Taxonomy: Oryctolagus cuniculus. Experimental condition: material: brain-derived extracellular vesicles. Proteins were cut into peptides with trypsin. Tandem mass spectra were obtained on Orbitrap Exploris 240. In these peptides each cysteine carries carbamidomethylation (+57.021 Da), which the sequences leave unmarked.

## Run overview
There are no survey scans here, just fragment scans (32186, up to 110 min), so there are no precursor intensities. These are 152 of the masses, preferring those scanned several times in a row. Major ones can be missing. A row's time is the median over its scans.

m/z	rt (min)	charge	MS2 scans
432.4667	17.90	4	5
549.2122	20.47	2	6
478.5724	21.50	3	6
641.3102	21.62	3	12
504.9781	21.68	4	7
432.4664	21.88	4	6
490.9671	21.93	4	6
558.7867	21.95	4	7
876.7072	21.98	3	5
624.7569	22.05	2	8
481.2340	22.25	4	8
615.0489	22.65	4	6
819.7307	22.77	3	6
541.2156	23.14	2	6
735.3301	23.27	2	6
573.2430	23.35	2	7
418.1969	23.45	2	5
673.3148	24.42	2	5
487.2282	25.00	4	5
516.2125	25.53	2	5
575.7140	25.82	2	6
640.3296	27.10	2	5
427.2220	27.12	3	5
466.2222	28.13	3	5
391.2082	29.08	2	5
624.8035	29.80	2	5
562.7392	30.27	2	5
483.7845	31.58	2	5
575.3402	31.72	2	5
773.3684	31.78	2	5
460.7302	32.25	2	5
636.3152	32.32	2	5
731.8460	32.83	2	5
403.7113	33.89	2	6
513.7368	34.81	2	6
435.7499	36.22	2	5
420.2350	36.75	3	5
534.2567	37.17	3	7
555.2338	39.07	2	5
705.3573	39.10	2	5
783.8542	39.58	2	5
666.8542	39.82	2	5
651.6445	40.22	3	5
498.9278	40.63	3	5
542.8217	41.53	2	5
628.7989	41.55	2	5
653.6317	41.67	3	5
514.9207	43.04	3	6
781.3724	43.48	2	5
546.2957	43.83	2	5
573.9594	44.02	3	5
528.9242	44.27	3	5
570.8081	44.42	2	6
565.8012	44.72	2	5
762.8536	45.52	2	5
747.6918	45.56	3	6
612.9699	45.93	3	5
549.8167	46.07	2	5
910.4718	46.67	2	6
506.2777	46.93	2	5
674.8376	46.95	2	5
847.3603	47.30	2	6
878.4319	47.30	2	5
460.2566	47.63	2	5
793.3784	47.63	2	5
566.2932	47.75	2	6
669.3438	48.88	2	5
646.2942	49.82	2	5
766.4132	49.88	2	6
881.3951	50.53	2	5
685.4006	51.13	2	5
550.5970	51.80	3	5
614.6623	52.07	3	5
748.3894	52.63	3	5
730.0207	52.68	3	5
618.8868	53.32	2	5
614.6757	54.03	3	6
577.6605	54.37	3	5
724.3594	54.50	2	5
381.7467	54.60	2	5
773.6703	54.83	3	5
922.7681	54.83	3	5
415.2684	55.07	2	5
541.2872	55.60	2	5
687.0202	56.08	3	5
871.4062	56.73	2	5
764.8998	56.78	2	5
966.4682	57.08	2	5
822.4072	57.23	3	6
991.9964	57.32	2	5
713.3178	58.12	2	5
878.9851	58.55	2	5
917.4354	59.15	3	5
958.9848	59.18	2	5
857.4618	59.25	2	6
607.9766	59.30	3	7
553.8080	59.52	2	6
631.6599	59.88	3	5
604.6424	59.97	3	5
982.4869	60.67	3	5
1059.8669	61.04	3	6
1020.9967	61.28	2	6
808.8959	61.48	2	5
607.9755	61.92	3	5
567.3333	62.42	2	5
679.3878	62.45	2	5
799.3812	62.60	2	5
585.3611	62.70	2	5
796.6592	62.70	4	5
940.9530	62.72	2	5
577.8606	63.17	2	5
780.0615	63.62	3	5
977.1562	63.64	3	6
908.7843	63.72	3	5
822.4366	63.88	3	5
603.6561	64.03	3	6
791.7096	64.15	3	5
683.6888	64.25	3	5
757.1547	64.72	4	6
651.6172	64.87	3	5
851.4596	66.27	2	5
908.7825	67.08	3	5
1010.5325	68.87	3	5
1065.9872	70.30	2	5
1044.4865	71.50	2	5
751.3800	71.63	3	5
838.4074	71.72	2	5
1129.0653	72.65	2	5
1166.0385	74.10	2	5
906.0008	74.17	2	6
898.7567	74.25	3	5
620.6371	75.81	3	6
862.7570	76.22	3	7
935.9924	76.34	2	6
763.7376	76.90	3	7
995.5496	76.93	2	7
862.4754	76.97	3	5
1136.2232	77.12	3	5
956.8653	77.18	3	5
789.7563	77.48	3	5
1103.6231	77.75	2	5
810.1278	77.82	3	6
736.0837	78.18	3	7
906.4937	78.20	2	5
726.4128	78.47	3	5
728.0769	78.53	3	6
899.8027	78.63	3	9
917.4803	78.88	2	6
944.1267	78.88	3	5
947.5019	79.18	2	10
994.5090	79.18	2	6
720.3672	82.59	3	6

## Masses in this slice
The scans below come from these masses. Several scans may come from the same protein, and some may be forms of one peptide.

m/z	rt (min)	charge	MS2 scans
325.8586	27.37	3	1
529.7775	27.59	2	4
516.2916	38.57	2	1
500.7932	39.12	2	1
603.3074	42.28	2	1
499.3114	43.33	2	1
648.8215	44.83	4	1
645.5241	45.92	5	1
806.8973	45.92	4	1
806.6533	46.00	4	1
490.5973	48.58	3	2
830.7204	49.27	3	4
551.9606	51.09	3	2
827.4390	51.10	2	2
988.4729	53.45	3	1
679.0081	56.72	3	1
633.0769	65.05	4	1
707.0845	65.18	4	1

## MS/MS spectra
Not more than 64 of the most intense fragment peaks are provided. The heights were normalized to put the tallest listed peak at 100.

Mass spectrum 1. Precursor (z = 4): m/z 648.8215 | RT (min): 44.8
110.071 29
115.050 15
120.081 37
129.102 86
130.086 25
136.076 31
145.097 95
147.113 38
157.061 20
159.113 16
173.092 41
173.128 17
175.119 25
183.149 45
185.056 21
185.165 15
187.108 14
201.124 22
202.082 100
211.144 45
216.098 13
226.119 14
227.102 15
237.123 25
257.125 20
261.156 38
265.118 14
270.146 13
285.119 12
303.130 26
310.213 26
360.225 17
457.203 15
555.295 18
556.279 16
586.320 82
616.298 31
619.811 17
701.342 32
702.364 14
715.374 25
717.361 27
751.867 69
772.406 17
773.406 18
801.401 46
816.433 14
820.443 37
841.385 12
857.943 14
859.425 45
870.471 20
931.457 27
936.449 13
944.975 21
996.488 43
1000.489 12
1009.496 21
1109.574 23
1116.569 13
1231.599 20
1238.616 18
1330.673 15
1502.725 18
Proposed peptide: TAGGTSVESSLVTYELHSRPEQDK with an M+1 precursor 0.99
Identified fragments:
H immonium	110.071
GG internal	115.050
y1-H2O	129.102
y1-NH3	130.086
Y immonium	136.076
a2	145.097
y1	147.113
SV-CO internal	159.113
b2	173.092
SL-CO internal	173.128
SV internal	187.108
SL internal	201.124
GGT internal	216.098
PE internal	227.102
TY-CO internal	237.123
TY internal	265.118
GGTS internal	303.130
b6-H2O	457.203
y9^2+	555.295
b7-H2O	556.279
y5	616.298
y10^2+	619.811
y11^2+	701.342
y12^2+	751.867
y13^2+	801.401
y14^2+	857.943
y7	859.425
y16^2+	944.975
y8	996.488
y17-H2O^2+	1000.489
y17^2+	1009.496
y9	1109.574
y10	1238.616
y12	1502.725

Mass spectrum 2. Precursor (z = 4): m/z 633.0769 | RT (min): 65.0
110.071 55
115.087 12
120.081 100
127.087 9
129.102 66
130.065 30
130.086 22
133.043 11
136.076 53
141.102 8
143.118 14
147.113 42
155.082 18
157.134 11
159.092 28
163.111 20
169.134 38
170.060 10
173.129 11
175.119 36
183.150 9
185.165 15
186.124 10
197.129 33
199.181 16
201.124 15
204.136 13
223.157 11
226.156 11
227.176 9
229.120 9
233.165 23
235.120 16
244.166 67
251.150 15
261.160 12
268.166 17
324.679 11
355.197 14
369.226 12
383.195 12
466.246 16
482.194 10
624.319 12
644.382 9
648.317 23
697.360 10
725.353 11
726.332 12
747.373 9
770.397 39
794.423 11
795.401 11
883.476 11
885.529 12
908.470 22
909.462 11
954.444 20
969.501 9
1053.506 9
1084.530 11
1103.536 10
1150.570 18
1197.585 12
Proposed peptide: LFPHEVANVEPVLDMITHQDPK 0.99
Identified fragments:
H immonium	110.071
F immonium	120.081
y1-H2O	129.102
y1-NH3	130.086
y1	147.113
y2-H2O	226.156
a2	233.165
y4-H2O^2+	235.120
y2	244.166
b2	261.160
b5	624.319
y12^2+	697.360
y6	725.353
b7	794.423
b8	908.470
y8	969.501
y9	1084.530
y10	1197.585

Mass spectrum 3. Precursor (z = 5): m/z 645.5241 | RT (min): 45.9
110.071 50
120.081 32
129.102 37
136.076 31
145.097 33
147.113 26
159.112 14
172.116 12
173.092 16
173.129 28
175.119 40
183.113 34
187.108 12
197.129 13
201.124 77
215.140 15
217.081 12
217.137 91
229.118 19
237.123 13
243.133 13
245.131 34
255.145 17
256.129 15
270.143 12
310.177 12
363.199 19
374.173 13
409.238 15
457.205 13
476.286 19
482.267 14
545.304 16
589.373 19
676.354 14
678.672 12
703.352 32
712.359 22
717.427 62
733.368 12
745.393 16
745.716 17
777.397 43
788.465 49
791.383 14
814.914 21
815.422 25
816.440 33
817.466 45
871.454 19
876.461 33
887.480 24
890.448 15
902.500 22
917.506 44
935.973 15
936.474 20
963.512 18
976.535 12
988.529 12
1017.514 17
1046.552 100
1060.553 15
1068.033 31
Proposed peptide: TAGGTSVESSLVTYELHSRPEQDKFSQAAK 0.90
Identified fragments:
H immonium	110.071
F immonium	120.081
y1-H2O	129.102
Y immonium	136.076
y3^2+	145.097
y1	147.113
b2	173.092
y2-NH3	201.124
b6-H2O	457.205
y17^3+	678.672
y18^3+	712.359
y14^2+	814.914
y14^2+ M+1	815.422
y15^2+	871.454
y8-H2O	876.461
y16^2+	935.973
y16^2+ M+1	936.474
y17^2+	1017.514
y18^2+	1068.033

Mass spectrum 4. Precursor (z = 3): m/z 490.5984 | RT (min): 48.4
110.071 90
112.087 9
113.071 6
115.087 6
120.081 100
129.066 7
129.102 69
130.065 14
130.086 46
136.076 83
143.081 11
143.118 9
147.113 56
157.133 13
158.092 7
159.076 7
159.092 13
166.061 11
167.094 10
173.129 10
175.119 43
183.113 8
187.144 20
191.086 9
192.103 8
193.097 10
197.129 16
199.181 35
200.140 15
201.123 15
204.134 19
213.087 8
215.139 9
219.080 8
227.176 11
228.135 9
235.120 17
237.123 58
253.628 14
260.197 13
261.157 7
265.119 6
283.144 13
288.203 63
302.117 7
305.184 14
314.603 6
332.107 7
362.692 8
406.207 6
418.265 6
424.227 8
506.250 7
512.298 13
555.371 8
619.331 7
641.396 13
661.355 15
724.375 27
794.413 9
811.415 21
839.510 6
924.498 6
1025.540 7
Proposed peptide: LLSMTLSPDLHSR 0.99
Identified fragments:
H immonium	110.071
R-NH3 immonium	112.087
y1-NH3	158.092
y1	175.119
a2	199.181
b2	227.176
y6^2+	362.692
y7^2+	406.207
y4	512.298
y6	724.375
y7	811.415
y8	924.498
y9	1025.540

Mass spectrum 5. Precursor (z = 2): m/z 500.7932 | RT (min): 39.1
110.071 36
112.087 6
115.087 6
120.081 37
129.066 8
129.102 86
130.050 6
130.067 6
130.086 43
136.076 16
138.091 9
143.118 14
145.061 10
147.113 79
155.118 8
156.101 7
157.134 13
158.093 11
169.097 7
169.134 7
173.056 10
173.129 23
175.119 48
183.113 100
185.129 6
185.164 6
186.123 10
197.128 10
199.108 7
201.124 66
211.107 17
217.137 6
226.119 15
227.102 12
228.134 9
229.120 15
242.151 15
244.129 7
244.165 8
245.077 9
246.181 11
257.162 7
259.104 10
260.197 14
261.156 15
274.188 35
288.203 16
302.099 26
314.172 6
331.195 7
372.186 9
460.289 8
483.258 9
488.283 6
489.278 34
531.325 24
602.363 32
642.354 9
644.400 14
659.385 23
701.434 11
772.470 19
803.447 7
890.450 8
Proposed peptide: EVIQALTAR 0.99
Identified fragments:
R-NH3 immonium	112.087
y1-NH3	158.093
y1	175.119
a2	201.124
b2-H2O	211.107
b2	229.120
y5-H2O^2+	257.162
y4	460.289
y5	531.325
y6-NH3	642.354
y6	659.385
y7	772.470
Looks chimeric with: DGEVIGLSGR [z=2] - b2 173.056, b3 302.099, y5 489.278, y6 602.363, y7 701.434

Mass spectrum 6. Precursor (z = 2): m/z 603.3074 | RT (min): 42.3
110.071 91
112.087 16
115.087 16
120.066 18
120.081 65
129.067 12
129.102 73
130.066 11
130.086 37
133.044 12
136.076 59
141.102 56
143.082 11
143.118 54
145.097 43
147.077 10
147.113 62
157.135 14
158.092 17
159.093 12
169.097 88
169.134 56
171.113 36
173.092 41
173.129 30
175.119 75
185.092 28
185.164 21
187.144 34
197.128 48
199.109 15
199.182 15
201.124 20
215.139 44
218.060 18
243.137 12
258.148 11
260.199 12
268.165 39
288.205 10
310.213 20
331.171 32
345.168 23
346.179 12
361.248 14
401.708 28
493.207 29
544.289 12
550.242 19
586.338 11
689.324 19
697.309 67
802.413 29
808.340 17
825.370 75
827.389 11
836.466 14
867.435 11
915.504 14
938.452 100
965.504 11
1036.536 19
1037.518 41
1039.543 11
Proposed peptide: APVLQFTNCR 0.99
Identified fragments:
R-NH3 immonium	112.087
F immonium	120.081
C(cam) immonium	133.044
a2	141.102
y1-NH3	158.092
b2	169.097
y1	175.119
b3	268.165
PVL internal	310.213
y4	550.242
y5	697.309
y6-NH3	808.340
y6	825.370
y7	938.452
y8	1037.518

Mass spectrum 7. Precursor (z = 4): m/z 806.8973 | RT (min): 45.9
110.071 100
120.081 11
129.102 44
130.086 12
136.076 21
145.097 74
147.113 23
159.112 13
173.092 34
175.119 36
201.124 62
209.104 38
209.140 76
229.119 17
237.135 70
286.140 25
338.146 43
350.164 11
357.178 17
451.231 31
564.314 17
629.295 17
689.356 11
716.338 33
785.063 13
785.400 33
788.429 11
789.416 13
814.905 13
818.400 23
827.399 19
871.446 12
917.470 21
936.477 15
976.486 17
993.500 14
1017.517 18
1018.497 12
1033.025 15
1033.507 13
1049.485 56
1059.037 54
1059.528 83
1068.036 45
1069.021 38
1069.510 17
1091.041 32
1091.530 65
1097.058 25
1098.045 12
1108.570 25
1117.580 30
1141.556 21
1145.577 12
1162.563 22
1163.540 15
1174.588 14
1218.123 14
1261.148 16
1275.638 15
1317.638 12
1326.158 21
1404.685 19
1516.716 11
Proposed peptide: TAGGTSVESSLVTYELHSRPEQDKFSQAAK with an M+1 precursor 0.90
Identified fragments:
H immonium	110.071
F immonium	120.081
y1-H2O	129.102
y1-NH3	130.086
Y immonium	136.076
y3^2+	145.097
y1	147.113
b2	173.092
y2-NH3	201.124
y14^2+	814.905
y15^2+	871.446
y17^2+	1017.517
y18-H2O^2+	1059.037
y18-NH3^2+	1059.528
y18^2+	1068.036
y19-H2O^2+	1108.570
y19^2+	1117.580
y22^2+	1261.148

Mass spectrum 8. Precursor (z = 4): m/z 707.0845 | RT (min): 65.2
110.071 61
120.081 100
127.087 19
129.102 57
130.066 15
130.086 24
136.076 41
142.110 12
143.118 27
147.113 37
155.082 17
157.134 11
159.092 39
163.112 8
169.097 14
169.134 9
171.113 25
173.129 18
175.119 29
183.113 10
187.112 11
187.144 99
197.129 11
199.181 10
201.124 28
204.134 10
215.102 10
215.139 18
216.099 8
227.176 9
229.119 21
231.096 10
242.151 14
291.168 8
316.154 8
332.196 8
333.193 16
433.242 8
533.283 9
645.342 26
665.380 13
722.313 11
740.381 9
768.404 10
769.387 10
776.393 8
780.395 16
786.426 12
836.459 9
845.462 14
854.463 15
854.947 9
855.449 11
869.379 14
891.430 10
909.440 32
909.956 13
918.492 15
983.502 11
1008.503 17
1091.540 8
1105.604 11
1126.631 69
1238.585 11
Proposed peptide: unassigned

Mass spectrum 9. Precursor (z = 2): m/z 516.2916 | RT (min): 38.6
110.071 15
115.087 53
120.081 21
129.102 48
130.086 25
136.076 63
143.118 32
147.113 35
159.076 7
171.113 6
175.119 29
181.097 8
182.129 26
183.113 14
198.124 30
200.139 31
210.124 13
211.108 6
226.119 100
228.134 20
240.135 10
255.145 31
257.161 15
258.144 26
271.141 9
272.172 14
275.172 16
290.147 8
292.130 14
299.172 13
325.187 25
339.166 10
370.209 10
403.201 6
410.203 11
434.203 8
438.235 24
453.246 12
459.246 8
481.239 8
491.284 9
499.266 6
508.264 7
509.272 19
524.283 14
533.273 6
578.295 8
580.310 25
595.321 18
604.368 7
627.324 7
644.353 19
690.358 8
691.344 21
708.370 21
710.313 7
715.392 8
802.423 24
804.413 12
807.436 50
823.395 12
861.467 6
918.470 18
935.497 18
Proposed peptide: GIQEIASSVK 0.90
Identified fragments:
y1-H2O	129.102
y1-NH3	130.086
a2	143.118
y1	147.113
b2	171.113
b3	299.172
b4-H2O	410.203
y5	491.284
y6	604.368
y8	861.467

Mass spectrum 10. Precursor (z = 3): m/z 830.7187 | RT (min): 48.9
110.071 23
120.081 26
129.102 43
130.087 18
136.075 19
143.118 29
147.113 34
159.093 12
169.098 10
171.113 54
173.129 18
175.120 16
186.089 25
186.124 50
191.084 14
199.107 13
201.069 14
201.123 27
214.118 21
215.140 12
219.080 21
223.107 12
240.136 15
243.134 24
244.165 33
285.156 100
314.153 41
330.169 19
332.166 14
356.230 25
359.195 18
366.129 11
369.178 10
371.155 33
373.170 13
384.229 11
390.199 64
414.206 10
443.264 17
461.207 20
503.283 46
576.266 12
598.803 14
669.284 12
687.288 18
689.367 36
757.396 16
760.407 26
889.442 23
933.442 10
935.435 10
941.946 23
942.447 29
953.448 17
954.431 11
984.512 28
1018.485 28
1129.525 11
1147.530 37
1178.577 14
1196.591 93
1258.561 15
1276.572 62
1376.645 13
Proposed peptide: none found

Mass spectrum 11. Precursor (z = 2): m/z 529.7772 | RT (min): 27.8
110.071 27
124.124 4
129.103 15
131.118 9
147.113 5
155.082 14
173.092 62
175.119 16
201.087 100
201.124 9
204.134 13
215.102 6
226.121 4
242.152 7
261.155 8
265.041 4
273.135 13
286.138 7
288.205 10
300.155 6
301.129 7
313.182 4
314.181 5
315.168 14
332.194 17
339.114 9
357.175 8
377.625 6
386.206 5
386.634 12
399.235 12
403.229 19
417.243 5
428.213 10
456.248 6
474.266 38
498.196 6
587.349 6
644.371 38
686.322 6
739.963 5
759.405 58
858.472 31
Proposed peptide: EAVGEADVLR 0.95
Identified fragments:
a2	173.092
y1	175.119
b2	201.087
DV internal	215.102
VGE internal	286.138
y2	288.205
b3	300.155
b4	357.175
y9-H2O^2+	456.248
y7	759.405
y8	858.472

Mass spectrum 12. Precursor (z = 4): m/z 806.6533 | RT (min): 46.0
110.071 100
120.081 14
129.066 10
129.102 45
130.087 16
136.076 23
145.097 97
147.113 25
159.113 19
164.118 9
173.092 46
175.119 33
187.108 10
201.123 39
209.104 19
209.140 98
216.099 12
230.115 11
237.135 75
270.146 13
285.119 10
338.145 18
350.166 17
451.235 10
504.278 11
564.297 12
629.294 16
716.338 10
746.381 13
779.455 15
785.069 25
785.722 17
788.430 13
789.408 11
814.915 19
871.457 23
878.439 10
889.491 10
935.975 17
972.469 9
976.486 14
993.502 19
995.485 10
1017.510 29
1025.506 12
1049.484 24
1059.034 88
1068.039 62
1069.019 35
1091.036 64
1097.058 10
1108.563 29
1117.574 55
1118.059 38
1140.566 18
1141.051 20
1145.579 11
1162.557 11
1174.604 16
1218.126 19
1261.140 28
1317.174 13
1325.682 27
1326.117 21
The same neutral mass as scan 3, in a different charge state and at about the same time. Recurring here: that scan's b2, y1, y3^2+, y14^2+, y15^2+, y16^2+, y17^2+ and y18^2+.
Proposed peptide: TAGGTSVESSLVTYELHSRPEQDKFSQAAK 0.99
Identified fragments:
H immonium	110.071
F immonium	120.081
AG internal	129.066
y1-H2O	129.102
y1-NH3	130.087
Y immonium	136.076
y3^2+	145.097
y1	147.113
SV-CO internal	159.113
b2	173.092
SV internal	187.108
y2-NH3	201.123
SQ internal	216.099
b3	230.115
y5	504.278
y13^2+	746.381
y7	779.455
y14^2+	814.915
y15^2+	871.457
y16^2+	935.975
b11-H2O	972.469
y17^2+	1017.510
y18-H2O^2+	1059.034
y18^2+	1068.039
y19-H2O^2+	1108.563
y19^2+	1117.574
y22^2+	1261.140
y23^2+	1325.682
Looks chimeric with: AHEILPDLVCCSAK [z=2] - b2 209.104, b3 338.145, b4 451.235, y9 1049.484, y10 1162.557

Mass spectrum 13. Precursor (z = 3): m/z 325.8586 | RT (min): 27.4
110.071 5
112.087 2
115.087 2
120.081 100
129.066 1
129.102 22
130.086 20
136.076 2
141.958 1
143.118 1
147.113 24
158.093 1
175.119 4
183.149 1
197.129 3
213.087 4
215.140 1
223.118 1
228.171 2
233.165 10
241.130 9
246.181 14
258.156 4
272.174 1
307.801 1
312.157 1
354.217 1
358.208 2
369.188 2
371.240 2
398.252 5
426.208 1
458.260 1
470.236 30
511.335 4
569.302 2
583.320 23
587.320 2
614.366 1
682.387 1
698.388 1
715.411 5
Proposed peptide: FITRPDVK 0.99
Identified fragments:
R-NH3 immonium	112.087
F immonium	120.081
y1-H2O	129.102
y1-NH3	130.086
y1	147.113
IT-H2O internal	197.129
PD internal	213.087
IT internal	215.140
y2-H2O	228.171
a2	233.165
y2	246.181
TR internal	258.156
PDV internal	312.157
y6^2+	358.208
RPD internal	369.188
ITR internal	371.240
y4	458.260
TRPD internal	470.236
y5	614.366
y6-NH3	698.388
y6	715.411

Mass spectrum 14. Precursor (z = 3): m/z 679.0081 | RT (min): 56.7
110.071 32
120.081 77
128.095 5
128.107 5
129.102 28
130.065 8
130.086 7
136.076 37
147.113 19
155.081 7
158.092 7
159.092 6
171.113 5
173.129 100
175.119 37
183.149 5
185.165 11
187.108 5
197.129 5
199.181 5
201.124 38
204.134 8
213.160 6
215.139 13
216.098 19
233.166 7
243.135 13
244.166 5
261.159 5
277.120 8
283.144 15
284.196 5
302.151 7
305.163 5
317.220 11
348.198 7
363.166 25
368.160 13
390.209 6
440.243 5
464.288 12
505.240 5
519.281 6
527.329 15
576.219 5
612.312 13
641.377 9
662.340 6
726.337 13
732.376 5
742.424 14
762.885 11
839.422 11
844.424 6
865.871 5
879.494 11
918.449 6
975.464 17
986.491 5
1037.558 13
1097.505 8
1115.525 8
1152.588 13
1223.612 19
Proposed peptide: SIFYGMIADGTHTNPAALR 0.99
Identified fragments:
H immonium	110.071
F immonium	120.081
Y immonium	136.076
y1-NH3	158.092
a2	173.129
y1	175.119
b2	201.124
TN internal	216.098
IF-CO internal	233.166
IF internal	261.159
b3	348.198
FYG internal	368.160
y8^2+	440.243
y10^2+	519.281
y5	527.329
y12^2+	612.312
y6	641.377
y7	742.424
y15^2+	762.885
y16^2+	844.424
y8	879.494
y10	1037.558
y11	1152.588
y12	1223.612
Looks chimeric with: IEEFLSSFEEK [z=2] - y1 147.113, b2 243.135, y6 726.337, y7 839.422, y8 986.491, y9 1115.525

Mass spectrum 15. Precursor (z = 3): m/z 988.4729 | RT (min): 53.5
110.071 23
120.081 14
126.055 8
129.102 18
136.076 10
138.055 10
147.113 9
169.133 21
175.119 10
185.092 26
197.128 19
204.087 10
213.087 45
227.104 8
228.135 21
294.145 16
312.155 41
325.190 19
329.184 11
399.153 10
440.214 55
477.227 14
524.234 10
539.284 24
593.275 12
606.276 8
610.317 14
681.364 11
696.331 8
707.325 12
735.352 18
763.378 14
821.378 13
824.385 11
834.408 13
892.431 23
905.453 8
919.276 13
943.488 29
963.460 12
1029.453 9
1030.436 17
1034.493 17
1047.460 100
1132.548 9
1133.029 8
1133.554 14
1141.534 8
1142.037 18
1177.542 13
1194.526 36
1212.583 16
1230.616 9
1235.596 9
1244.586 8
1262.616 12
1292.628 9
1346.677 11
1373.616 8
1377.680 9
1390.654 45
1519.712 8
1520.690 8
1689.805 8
Proposed peptide: no peptide assigned
Some peaks fit a peptide that may have been co-isolated: DPVQVAAPSDHGVGIEPVFPENTENSEK [z=3] - y1 147.113, b2 213.087, b3 312.155, b4 440.214, y4 477.227, b5 539.284, y5 606.276, b6 610.317, y6 707.325, y9 1047.460, y10 1194.526, y12 1390.654, y15 1689.805

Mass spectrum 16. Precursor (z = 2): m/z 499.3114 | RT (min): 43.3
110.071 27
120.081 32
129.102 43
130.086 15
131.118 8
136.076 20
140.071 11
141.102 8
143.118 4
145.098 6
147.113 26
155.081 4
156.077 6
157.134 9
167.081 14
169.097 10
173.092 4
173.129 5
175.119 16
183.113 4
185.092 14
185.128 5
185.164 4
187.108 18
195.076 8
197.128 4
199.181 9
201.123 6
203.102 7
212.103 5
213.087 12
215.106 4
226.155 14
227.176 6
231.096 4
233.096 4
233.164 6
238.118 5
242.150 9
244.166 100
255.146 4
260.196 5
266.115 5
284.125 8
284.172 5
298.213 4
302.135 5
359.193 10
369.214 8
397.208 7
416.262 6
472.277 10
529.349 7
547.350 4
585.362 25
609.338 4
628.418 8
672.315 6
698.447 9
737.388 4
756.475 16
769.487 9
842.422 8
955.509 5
Proposed peptide: LQQVLAGLR 0.90
Identified fragments:
y1	175.119
b2	242.150
y4	416.262
y5	529.349
y6	628.418
y7	756.475

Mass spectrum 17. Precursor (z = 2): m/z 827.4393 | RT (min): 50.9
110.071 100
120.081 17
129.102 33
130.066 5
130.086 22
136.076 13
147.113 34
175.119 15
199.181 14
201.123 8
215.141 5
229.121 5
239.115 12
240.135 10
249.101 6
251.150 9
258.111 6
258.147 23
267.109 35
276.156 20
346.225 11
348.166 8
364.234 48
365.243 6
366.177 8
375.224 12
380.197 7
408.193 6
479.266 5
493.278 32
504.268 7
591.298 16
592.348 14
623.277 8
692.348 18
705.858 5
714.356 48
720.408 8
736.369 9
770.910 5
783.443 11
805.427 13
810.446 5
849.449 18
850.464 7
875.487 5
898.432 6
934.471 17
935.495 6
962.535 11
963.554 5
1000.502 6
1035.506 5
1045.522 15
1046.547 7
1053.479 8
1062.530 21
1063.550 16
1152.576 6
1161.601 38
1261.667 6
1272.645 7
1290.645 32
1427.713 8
Proposed peptide: LLHEVQELTSEVEK 0.99
Identified fragments:
H immonium	110.071
y1-H2O	129.102
y1-NH3	130.086
y1	147.113
a2	199.181
EV-CO internal	201.123
LT internal	215.141
EV internal	229.121
HE-CO internal	239.115
HE-H2O internal	249.101
LH internal	251.150
QE internal	258.111
y2-H2O	258.147
HE internal	267.109
y2	276.156
b3-H2O	346.225
HEV-H2O internal	348.166
b3	364.234
HEV internal	366.177
y3	375.224
LHEV internal	479.266
b4	493.278
y4	504.268
y5	591.298
b5	592.348
y6	692.348
y12^2+	714.356
b6	720.408
y7	805.427
b7	849.449
y8	934.471
b8	962.535
b9-NH3	1046.547
y9	1062.530
y10	1161.601
y11-H2O	1272.645
y11	1290.645
y12	1427.713

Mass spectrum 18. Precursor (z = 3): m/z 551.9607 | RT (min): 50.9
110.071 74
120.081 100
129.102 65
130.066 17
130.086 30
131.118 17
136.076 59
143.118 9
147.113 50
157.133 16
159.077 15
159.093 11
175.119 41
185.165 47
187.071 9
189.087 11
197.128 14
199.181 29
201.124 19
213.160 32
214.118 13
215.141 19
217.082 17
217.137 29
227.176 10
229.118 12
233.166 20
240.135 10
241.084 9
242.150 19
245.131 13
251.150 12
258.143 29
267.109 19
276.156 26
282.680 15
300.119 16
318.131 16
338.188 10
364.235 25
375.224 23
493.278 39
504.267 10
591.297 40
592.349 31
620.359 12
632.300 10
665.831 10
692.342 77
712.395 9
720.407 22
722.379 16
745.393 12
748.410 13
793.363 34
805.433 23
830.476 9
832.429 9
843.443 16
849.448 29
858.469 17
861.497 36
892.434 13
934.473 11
Same neutral mass as scan 17, at another charge and at about the same time. The peaks in common include scan 17's y1, y2, y3, y4, y5, y6, y7 and y8.
Proposed peptide: LLHEVQELTSEVEK 0.99
Identified fragments:
H immonium	110.071
y1-H2O	129.102
y1-NH3	130.086
y1	147.113
TS internal	189.087
LT-H2O internal	197.128
a2	199.181
EV-CO internal	201.124
LT internal	215.141
SE internal	217.082
b2	227.176
EV internal	229.118
LH internal	251.150
y2-H2O	258.143
HE internal	267.109
y2	276.156
TSE-H2O internal	300.119
TSE internal	318.131
b3	364.235
y3	375.224
b4	493.278
y4	504.267
y5	591.297
b5	592.349
y6	692.342
b6	720.407
y7	805.433
b7-NH3	832.429
b7	849.448
y8	934.473

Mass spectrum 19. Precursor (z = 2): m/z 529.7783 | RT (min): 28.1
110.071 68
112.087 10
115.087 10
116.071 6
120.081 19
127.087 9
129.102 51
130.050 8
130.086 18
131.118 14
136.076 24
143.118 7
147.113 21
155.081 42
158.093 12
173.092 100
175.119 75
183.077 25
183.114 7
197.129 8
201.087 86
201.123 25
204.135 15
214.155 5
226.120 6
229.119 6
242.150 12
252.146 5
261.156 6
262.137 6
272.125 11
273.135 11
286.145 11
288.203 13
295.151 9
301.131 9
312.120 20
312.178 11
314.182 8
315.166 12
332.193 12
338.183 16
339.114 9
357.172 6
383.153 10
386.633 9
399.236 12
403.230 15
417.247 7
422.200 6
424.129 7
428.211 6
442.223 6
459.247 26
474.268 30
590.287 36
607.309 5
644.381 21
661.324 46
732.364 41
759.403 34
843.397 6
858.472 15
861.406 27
Same precursor as scan 11 and at about the same time. The peaks in common include scan 11's b2, b4, y1, y2, y7 and y8.
Proposed peptide: EAVGEADVLR 0.98
Identified fragments:
R-NH3 immonium	112.087
y1-NH3	158.093
a2	173.092
y1	175.119
b2-H2O	183.077
b2	201.087
y2	288.203
b4	357.172
y7	759.403
y8	858.472

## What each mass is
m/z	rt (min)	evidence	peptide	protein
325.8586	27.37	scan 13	FITRPDVK	TBCD
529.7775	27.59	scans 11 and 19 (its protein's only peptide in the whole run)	EAVGEADVLR	ALPK3 (rests on one peptide)
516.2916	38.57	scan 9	GIQEIASSVK	PDHX
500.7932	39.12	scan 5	EVIQALTAR	AMDHD2
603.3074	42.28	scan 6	APVLQFTNCR	AMDHD2
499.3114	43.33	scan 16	LQQVLAGLR	TBCD
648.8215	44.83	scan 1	TAGGTSVESSLVTYELHSRPEQDK with an M+1 precursor	DCTN2
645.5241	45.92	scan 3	TAGGTSVESSLVTYELHSRPEQDKFSQAAK	DCTN2
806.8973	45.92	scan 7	TAGGTSVESSLVTYELHSRPEQDKFSQAAK with an M+1 precursor	DCTN2
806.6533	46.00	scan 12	TAGGTSVESSLVTYELHSRPEQDKFSQAAK	DCTN2
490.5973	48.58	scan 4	LLSMTLSPDLHSR	TBCD
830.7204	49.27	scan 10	not assigned	-
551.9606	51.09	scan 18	LLHEVQELTSEVEK	DCTN2
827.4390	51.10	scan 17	LLHEVQELTSEVEK	DCTN2
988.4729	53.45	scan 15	not assigned	-
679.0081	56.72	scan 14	SIFYGMIADGTHTNPAALR	AMDHD2
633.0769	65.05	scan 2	LFPHEVANVEPVLDMITHQDPK	TBCD
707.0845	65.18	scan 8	not assigned	-

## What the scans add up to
- Scans 1, 3, 7, 12, 17 and 18: 3 peptides of Dynactin subunit 2 (DCTN2, A0A5F9CQD4). These scans cover residues 111-124 and 200-229 of its 407 residues.
- Scans 2, 4, 13 and 16: 4 peptides of Tubulin-specific chaperone D (TBCD, G1SH86). These scans cover residues 121-142, 214-221, 606-618 and 791-799 of its 1193 residues.
- Scans 5, 6 and 14: 3 peptides of N-acetylglucosamine-6-phosphate deacetylase (AMDHD2, G1TVZ8). These scans cover residues 10-19, 209-217 and 275-293 of its 423 residues.